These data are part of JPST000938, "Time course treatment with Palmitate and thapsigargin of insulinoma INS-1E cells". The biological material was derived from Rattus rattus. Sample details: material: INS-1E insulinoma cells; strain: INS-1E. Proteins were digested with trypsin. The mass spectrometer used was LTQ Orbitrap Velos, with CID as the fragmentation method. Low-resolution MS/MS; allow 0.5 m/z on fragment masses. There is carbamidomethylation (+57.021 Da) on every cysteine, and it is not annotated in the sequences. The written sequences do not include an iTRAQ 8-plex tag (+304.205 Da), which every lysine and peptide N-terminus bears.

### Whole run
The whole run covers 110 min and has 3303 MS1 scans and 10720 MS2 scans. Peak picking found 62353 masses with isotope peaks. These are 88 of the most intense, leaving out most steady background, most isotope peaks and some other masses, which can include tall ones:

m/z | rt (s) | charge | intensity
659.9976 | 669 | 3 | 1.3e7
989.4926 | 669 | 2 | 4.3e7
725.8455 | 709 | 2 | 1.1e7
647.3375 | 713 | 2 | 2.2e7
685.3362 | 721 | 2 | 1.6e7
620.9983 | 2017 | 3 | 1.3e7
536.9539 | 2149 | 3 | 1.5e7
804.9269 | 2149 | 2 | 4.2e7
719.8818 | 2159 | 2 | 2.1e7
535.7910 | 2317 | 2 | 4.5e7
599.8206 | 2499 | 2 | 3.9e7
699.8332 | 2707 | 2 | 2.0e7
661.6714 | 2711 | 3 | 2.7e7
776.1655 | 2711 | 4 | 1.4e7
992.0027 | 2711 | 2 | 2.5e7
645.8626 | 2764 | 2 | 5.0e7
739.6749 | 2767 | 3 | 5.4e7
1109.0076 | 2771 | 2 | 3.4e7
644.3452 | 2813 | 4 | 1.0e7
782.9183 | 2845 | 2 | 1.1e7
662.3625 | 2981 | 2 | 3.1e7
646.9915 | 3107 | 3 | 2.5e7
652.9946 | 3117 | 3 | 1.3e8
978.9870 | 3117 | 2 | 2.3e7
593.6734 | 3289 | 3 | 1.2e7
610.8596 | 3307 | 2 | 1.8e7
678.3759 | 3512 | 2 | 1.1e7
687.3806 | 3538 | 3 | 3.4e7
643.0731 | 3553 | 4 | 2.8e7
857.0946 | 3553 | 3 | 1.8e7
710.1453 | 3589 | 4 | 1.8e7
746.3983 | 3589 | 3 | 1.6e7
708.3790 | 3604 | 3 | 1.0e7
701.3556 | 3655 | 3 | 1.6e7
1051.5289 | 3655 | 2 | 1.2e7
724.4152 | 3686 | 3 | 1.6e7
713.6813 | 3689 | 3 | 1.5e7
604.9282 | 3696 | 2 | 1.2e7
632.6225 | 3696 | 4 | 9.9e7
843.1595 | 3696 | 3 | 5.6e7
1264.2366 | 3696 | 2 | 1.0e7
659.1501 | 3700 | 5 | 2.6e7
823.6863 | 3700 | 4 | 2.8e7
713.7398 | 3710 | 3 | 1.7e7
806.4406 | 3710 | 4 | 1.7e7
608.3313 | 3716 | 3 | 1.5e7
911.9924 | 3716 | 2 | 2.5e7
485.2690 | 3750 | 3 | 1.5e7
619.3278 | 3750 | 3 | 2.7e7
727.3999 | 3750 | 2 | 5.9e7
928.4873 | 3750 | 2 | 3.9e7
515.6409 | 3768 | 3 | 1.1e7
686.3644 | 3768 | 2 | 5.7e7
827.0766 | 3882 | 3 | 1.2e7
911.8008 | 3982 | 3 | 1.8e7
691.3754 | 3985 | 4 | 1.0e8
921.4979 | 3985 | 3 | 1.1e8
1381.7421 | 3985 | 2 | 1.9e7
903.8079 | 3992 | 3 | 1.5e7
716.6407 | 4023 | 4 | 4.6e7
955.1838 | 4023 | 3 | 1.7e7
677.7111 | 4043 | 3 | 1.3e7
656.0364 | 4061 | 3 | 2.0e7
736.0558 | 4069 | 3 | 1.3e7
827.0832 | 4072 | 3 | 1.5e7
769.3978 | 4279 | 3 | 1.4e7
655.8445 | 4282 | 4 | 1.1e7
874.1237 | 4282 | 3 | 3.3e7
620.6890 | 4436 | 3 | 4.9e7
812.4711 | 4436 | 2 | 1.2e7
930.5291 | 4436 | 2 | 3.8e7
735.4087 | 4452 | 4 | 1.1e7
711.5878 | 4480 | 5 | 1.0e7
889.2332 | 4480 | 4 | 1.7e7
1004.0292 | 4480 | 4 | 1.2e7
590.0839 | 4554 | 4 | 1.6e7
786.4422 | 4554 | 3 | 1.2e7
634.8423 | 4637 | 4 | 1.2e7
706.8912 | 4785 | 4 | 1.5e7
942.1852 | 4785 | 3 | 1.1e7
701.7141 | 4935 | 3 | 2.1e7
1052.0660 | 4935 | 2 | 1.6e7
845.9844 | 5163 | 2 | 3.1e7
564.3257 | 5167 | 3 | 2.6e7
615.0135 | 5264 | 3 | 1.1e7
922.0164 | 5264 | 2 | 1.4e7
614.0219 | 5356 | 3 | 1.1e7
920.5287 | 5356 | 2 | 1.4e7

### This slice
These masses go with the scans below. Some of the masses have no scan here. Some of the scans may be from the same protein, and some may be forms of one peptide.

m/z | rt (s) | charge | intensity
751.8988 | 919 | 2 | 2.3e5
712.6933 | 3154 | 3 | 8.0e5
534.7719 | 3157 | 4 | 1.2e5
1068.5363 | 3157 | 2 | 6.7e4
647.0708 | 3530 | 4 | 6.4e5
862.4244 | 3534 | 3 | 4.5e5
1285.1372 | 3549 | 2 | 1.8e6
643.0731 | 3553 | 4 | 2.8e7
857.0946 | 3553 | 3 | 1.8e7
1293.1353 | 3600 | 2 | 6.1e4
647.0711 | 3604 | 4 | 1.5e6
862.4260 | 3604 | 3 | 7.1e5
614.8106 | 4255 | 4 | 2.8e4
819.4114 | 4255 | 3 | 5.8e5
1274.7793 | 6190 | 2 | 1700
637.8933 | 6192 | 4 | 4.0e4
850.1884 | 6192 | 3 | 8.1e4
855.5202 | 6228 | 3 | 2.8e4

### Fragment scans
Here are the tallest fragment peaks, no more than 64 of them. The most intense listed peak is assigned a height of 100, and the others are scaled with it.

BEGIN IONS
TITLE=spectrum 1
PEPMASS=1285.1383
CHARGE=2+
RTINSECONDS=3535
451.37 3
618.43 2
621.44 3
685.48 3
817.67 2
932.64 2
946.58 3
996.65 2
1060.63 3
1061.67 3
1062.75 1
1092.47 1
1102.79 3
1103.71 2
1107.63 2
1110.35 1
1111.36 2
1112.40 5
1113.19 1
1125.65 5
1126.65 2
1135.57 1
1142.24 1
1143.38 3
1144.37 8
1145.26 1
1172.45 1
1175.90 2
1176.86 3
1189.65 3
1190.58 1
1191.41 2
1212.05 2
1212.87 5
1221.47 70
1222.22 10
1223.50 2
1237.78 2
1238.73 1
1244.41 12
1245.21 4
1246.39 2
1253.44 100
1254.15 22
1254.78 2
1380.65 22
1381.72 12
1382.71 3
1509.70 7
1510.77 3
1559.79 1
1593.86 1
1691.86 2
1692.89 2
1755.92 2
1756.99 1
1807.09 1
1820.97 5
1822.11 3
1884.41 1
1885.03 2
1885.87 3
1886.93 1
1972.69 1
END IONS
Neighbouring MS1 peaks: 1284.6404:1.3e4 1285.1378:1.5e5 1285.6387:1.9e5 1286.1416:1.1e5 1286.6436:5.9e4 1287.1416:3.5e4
Marked peaks: y(1) +K (451.37), y(3) +SM[Oxidation] (685.48), y(6) +M[Oxidation]VE (1060.63), y(7) +E (1189.65), b(3) +LAE (618.43), b(6) +QAE (946.58), b(7) +R (1102.79), b(9) +YD (1380.65), b(10) +E (1509.70), b(12) +M[Oxidation]V (1755.92), b(13) +E (1885.03), b(7) isotope (1103.71), y(7) isotope (1190.58), b(9) isotope (1381.72), b(10) isotope (1510.77), b(12) isotope (1756.99)
Best hit: LAEQAERYDEM[Oxidation]VESM[Oxidation]K - good, 90%

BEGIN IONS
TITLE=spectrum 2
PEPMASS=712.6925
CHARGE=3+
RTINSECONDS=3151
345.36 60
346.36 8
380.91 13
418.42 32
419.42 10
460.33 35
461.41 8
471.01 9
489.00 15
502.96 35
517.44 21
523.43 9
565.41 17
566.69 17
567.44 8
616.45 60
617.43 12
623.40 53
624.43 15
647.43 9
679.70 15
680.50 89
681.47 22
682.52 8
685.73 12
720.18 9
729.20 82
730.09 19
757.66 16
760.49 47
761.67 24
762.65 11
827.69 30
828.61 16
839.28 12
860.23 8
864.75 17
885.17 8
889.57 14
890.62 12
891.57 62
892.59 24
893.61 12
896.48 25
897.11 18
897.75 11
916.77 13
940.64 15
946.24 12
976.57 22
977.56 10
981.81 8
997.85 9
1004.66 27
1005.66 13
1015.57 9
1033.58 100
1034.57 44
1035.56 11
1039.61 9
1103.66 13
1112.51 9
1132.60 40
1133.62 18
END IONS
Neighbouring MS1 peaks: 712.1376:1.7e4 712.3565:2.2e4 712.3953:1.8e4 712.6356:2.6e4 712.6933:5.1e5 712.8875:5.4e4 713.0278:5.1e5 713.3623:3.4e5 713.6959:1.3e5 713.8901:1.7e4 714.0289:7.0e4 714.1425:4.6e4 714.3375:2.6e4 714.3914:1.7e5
Marked peaks: y(3) +VAR (345.36), y(4) +D (460.33), y(5) +Y (623.40), y(6) +H (760.49), y(6)++ (380.91), y(7) +E (889.57), y(8) +S (976.57), y(8)++ (489.00), y(9) +G (1033.58), y(9)++ (517.44), y(10) +V (1132.60), y(13)++ +PNI (729.20), y(15)++ +M[Oxidation]D (860.23), b(1) +I (418.42), b(2) +M[Oxidation] (565.41), b(5) +DPN (891.57), b(6) +I (1004.66), b(7) +V (1103.66), b(11)++ (757.66), b(12)++ +Y (839.28), b(13)++ +D (896.48), b(14)++ +V (946.24), b(15)++ +A (981.81), b(3) or y(12)++ (680.50), b(1) isotope (419.42), y(4) isotope (461.41), y(6) isotope (761.67), b(5) isotope (892.59), y(8) isotope (977.56), b(6) isotope (1005.66), y(9) isotope (1034.57), y(10) isotope (1133.62)
Best hit: IM[Oxidation]DPNIVGSEHYDVAR - firm, 99%

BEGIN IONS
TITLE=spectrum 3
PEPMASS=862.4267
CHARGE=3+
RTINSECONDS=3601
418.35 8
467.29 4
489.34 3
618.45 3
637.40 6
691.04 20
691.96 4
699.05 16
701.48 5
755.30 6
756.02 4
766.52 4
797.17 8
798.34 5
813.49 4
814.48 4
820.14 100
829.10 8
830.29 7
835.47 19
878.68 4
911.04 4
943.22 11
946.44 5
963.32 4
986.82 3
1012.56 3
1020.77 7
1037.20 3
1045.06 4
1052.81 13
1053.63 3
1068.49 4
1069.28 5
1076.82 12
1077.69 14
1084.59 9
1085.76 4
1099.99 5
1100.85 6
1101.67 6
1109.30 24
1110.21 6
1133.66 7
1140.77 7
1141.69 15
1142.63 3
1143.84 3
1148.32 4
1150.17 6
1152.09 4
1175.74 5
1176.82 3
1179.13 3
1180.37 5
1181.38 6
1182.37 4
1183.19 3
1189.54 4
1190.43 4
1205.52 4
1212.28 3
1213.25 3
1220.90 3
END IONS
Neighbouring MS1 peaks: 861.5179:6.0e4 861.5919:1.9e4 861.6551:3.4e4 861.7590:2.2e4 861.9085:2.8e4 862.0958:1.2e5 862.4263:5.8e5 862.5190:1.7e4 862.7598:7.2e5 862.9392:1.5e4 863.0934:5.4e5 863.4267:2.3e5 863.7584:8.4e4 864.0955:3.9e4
Compared with scan 1, the neutral mass is about 16.00 Da heavier. The peaks in common include that scan's b(3) and b(6). Moved by the same mass: scan 1's y(3) to 701.48, y(6) to 1076.82, y(7) to 1205.52.
Marked peaks: y(3) +SM[Dioxidation]K (701.48), y(6) +M[Oxidation]VE (1076.82), y(7) +E (1205.52), b(1) +L (418.35), b(2) +A (489.34), b(3) +E (618.45), b(6) +QAE (946.44), b(9)++ +RYD (691.04), b(11)++ +EM[Oxidation] (829.10), b(13)++ +VE (943.22), b(11)-H2O++ or y(10)++ (820.14), y(15)++ or b(7)-H2O (1084.59)
Best hit: LAEQAERYDEM[Oxidation]VESM[Dioxidation]K - good, 90%

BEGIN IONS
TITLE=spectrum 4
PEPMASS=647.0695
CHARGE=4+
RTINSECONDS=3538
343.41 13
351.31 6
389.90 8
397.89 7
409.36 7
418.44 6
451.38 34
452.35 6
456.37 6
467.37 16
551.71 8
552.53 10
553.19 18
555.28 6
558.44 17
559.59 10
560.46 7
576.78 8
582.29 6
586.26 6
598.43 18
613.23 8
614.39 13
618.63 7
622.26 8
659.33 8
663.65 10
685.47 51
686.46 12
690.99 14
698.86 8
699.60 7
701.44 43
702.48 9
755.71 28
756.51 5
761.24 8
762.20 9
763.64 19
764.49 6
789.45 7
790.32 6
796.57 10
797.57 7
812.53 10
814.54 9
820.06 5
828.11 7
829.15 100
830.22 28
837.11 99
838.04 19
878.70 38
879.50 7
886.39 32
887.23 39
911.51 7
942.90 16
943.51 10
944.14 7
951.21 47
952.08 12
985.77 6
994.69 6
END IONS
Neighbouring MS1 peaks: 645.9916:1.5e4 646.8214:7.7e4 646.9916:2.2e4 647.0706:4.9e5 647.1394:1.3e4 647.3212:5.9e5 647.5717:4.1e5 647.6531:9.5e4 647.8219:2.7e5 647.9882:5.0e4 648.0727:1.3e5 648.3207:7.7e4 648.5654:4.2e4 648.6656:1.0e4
The same neutral mass as scan 3, in a different charge state. A modification may sit on another residue here, which would move the fragments between the two sites. The peaks in common include that scan's b(1), b(3) and b(9)++.
Marked peaks: y(1) +K (451.38), y(2) +M[Oxidation] (598.43), y(3) +S (685.47), y(3)++ (343.41), y(4) +E (814.54), b(1) +L (418.44), b(3) +AE (618.63), b(9)++ (690.99), b(10)++ +E (755.71), b(11)++ +M[Dioxidation] (837.11), b(12)++ +V (886.39), b(13)++ +E (951.21), b(14)++ +S (994.69), y(4)-H2O (796.57), y(1) isotope (452.35), y(3) isotope (686.46)
Best hit: LAEQAERYDEM[Dioxidation]VESM[Oxidation]K - good, 90%

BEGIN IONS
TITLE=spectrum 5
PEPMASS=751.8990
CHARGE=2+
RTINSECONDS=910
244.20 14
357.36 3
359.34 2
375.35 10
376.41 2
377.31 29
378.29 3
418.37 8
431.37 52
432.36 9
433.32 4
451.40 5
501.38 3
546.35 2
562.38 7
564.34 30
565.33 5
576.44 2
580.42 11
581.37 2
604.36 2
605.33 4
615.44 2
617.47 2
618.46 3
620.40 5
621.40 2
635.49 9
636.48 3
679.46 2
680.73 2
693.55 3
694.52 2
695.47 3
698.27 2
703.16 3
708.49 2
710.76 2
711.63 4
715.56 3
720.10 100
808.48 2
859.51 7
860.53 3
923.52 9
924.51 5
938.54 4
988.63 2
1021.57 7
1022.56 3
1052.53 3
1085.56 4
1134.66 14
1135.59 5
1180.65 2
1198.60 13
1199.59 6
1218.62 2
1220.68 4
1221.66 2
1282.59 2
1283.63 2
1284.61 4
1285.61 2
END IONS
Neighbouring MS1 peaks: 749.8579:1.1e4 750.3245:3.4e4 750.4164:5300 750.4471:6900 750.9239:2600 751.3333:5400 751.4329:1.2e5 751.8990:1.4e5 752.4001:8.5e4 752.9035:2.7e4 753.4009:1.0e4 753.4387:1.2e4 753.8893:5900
Marked peaks: y(1) +K (451.40), y(2) +E (580.42), y(3) +D (695.47), y(5) +NE (938.54), y(6) +M[Oxidation] (1085.56), b(1) +L (418.37), b(3) +M[Oxidation]N (679.46), b(4) +E (808.48), b(5) +D (923.52), b(6) +E (1052.53), y(2)-H2O (562.38), y(2) isotope (581.37), b(5) isotope (924.51)
Best hit: LM[Oxidation]NEDEK - good, 90%

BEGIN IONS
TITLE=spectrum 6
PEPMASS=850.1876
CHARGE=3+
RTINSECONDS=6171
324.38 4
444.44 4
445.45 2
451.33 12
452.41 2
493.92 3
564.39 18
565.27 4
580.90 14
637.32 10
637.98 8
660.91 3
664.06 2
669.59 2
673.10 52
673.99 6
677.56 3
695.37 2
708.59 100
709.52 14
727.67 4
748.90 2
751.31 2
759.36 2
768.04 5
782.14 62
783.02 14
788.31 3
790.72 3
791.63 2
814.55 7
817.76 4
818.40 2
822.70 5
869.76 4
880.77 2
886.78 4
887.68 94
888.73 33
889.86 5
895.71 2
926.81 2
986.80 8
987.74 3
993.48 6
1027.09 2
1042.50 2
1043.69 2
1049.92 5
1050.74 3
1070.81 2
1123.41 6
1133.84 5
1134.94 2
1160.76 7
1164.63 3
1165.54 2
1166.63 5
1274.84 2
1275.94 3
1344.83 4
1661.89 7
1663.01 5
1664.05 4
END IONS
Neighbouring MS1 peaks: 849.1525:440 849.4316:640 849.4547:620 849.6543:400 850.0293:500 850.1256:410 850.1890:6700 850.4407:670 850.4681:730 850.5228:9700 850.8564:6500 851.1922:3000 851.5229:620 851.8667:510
Marked peaks: y(1) +K (451.33), y(2) +L (564.39), y(3) +L (677.56), y(4) +L (790.72), y(5) +P (887.68), y(5)++ (444.44), y(6) +V (986.80), y(6)++ (493.92), y(7) +F (1133.84), y(9) +AA (1275.94), b(8) (1160.76), b(8)++ (580.90), b(9)++ +L (637.32), b(10) +A (1344.83), b(10)++ (673.10), b(11)++ +A (708.59), b(12)++ +F (782.14), b(13) +V (1661.89), y(5)-H2O (869.76), b(5)-H2O (814.55), b(7)-H2O (1043.69), b(10)-H2O++ (664.06), b(13)-H2O++ (822.70), y(1) isotope (452.41), y(2) isotope (565.27), y(5) isotope (888.73), y(6) isotope (987.74), y(7) isotope (1134.94), b(13) isotope (1663.01)
Best hit: ELLDGTQVLAAFVPLLLK - firm, 99%

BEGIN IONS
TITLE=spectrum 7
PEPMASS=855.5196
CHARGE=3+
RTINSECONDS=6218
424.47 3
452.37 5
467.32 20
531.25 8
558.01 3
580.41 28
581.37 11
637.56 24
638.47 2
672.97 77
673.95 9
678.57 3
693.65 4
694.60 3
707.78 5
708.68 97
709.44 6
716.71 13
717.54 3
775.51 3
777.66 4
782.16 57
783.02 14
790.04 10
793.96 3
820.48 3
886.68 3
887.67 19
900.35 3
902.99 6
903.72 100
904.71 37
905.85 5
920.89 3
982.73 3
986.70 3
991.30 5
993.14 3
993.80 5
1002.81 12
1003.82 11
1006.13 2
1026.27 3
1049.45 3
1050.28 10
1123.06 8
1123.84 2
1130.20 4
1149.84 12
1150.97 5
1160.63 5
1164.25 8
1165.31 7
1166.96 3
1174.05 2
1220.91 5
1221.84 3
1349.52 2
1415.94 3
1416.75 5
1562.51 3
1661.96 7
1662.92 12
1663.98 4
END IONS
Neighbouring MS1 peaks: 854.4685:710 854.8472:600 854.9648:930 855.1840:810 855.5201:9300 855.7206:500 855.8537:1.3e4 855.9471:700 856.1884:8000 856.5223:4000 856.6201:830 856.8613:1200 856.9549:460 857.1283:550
Marked peaks: none made
Best hit: unknown

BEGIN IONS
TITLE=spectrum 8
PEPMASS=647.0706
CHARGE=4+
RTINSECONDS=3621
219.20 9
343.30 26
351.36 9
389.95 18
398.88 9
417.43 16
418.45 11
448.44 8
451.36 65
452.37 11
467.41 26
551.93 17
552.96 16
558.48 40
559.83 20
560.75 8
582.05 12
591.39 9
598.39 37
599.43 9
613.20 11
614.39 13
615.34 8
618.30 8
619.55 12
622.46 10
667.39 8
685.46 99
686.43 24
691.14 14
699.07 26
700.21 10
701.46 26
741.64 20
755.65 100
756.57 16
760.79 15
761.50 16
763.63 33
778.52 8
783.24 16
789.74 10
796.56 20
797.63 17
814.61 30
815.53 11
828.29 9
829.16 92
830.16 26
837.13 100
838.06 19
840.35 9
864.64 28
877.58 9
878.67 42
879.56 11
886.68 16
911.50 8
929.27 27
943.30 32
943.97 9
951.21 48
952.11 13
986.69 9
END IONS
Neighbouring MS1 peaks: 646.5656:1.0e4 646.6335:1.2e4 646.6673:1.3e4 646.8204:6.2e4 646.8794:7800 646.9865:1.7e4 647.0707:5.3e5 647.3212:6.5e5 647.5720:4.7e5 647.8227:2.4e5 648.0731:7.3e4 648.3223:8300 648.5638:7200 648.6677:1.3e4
Same precursor as scan 4. A modification may sit on another residue here, which would move the fragments between the two sites. The peaks in common include scan 4's b(3), b(9)++, b(10)++ and y(1).
Marked peaks: y(1) +K (451.36), y(2) +M[Dioxidation] (614.39), y(3) +S (701.46), y(3)++ (351.36), b(3) +LAE (618.30), b(7)++ (551.93), b(9)++ +YD (691.14), b(10)++ +E (755.65), b(11)++ +M[Oxidation] (829.16), b(12)++ +V (878.67), b(13)++ +E (943.30), b(14)++ +S (986.69), y(5)-H2O or y(12)-H2O++ (911.50), y(5) or b(6)-NH3 (929.27), y(1) isotope (452.37)
Best hit: LAEQAERYDEM[Oxidation]VESM[Dioxidation]K - good, 90%

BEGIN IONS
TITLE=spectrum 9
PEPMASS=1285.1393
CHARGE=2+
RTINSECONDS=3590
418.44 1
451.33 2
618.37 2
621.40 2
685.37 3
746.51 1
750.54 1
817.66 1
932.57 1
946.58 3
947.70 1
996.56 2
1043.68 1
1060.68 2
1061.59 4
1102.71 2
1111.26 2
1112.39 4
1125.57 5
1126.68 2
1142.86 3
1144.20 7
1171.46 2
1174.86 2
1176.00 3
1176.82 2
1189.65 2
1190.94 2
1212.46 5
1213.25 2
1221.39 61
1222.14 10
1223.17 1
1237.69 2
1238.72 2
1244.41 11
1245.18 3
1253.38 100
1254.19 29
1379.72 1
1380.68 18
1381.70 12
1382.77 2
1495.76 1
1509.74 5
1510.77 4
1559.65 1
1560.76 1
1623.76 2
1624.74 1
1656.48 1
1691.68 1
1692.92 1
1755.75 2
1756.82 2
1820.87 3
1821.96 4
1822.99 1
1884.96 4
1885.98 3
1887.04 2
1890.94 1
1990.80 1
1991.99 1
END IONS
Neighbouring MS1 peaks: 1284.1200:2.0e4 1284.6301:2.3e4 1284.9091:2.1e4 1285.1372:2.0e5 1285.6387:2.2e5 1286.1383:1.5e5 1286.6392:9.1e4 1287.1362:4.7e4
The same precursor as scan 1. Shared peaks include scan 1's b(6), b(9), b(10), b(13), y(1), y(3), y(6) and y(7).
Marked peaks: y(1) +K (451.33), y(3) +SM[Oxidation] (685.37), y(6) +M[Oxidation]VE (1060.68), y(7) +E (1189.65), b(4) (746.51), b(6) +AE (946.58), b(9) +RYD (1380.68), b(10) +E (1509.74), b(13) +M[Oxidation]VE (1884.96), a(8) (1237.69), b(6) isotope (947.70), b(9) isotope (1381.70), b(10) isotope (1510.77), b(13) isotope (1885.98)
Best hit: LAEQAERYDEM[Oxidation]VESM[Oxidation]K - good, 90%

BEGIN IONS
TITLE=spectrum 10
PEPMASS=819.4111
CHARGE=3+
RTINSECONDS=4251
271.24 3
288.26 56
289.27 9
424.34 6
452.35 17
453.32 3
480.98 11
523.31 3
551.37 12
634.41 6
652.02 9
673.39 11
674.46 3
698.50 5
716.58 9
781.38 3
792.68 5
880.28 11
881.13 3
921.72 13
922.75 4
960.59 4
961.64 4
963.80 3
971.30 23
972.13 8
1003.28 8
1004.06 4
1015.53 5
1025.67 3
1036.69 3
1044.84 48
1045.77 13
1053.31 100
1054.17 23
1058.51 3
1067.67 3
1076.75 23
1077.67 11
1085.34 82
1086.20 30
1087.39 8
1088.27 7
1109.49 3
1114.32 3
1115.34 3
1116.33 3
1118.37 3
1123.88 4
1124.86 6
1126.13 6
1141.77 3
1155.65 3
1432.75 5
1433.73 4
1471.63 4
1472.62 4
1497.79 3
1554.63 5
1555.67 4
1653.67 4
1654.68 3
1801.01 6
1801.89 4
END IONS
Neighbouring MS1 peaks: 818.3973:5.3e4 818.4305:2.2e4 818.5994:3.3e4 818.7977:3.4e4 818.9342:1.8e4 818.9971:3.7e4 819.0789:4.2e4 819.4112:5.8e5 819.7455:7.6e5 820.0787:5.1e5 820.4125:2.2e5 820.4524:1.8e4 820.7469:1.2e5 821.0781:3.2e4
Marked peaks: y(2) +LR (288.26), y(7) (960.59), y(7)++ (480.98), y(10)++ +NID (652.02), y(11)++ +E (716.58), y(14)++ +PTE (880.28), y(16)++ +VM[Oxidation] (1003.28), b(1) +F (452.35), b(2) +V (551.37), b(3) +M[Oxidation] (698.50), b(6) +PTE (1025.67), b(13)++ (963.80), b(15)++ +QD (1085.34), b(16)++ +L (1141.77), y(2)-NH3 (271.24), y(5)-H2O (673.39), y(8)-NH3 (1058.51), a(1) (424.34), a(2) (523.31), b(1) isotope (453.32), y(5)-H2O isotope (674.46)
Best hit: FVM[Oxidation]PTEENIDRLCQDLR - firm, 98%

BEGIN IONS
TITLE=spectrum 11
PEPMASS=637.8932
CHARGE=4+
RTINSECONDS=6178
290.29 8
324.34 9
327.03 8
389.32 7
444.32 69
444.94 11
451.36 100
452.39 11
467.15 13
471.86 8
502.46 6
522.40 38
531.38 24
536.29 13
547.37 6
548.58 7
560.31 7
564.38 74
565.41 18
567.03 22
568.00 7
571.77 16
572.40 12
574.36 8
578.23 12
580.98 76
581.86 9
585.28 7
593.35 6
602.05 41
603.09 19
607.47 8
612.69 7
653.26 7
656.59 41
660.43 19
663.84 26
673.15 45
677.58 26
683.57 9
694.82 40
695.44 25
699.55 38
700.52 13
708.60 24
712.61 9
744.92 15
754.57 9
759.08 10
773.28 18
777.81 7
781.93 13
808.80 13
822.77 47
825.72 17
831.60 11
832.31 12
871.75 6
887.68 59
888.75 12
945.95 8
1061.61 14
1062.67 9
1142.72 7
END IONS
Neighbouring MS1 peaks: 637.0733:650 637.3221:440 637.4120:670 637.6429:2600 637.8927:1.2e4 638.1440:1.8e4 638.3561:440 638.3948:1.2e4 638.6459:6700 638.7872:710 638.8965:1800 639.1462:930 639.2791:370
The same neutral mass as scan 6, in a different charge state and at about the same time. The peaks in common include that scan's b(10)++, b(11)++, b(12)++, y(1), y(2), y(3), y(5) and y(5)++.
Marked peaks: y(1) +K (451.36), y(2) +L (564.38), y(3) +L (677.58), y(5) +PL (887.68), y(5)++ (444.32), y(10)++ (694.82), y(11)++ +V (744.92), y(12)++ +Q (808.80), b(3) +ELL (660.43), b(7) (1061.61), b(8)++ +V (580.98), b(10)++ +LA (673.15), b(11)++ +A (708.60), b(12)++ +F (781.93), b(13)++ +V (831.60), b(8)-H2O (1142.72), b(11)-H2O++ (699.55), b(13)-H2O++ (822.77), y(1) isotope (452.39), y(2) isotope (565.41), y(5) isotope (888.75), b(7) isotope (1062.67)
Best hit: ELLDGTQVLAAFVPLLLK - firm, 99%

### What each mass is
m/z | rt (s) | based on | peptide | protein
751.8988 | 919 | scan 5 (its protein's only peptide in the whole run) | LM[Oxidation]NEDEK | Ikbkb (rests on one peptide)
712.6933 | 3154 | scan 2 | IM[Oxidation]DPNIVGSEHYDVAR | Atp5f1b
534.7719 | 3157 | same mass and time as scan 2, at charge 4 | IM[Oxidation]DPNIVGSEHYDVAR | Atp5f1b
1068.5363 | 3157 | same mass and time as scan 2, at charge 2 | IM[Oxidation]DPNIVGSEHYDVAR | Atp5f1b
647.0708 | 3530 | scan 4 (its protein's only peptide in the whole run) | LAEQAERYDEM[Dioxidation]VESM[Oxidation]K | Ywhae (rests on one peptide)
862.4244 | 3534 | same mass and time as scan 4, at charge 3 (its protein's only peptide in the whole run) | LAEQAERYDEM[Dioxidation]VESM[Oxidation]K | Ywhae (rests on one peptide)
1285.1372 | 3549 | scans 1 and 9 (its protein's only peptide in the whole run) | LAEQAERYDEM[Oxidation]VESM[Oxidation]K | Ywhae (rests on one peptide)
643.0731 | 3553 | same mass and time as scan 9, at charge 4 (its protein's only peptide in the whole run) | LAEQAERYDEM[Oxidation]VESM[Oxidation]K | Ywhae (rests on one peptide)
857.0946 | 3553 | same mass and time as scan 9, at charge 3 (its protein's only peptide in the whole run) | LAEQAERYDEM[Oxidation]VESM[Oxidation]K | Ywhae (rests on one peptide)
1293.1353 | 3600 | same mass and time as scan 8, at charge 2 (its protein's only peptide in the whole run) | LAEQAERYDEM[Oxidation]VESM[Dioxidation]K | Ywhae (rests on one peptide)
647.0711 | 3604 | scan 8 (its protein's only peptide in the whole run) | LAEQAERYDEM[Oxidation]VESM[Dioxidation]K | Ywhae (rests on one peptide)
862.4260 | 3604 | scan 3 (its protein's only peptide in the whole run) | LAEQAERYDEM[Oxidation]VESM[Dioxidation]K | Ywhae (rests on one peptide)
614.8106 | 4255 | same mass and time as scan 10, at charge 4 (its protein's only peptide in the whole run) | FVM[Oxidation]PTEENIDRLCQDLR | Scfd1 (rests on one peptide)
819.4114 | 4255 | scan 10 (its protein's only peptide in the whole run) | FVM[Oxidation]PTEENIDRLCQDLR | Scfd1 (rests on one peptide)
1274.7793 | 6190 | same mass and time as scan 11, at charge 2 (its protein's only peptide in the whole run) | ELLDGTQVLAAFVPLLLK | Ncapd2 (rests on one peptide)
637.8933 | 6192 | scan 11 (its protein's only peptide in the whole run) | ELLDGTQVLAAFVPLLLK | Ncapd2 (rests on one peptide)
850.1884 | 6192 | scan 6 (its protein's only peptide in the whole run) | ELLDGTQVLAAFVPLLLK | Ncapd2 (rests on one peptide)
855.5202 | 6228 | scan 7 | unknown | -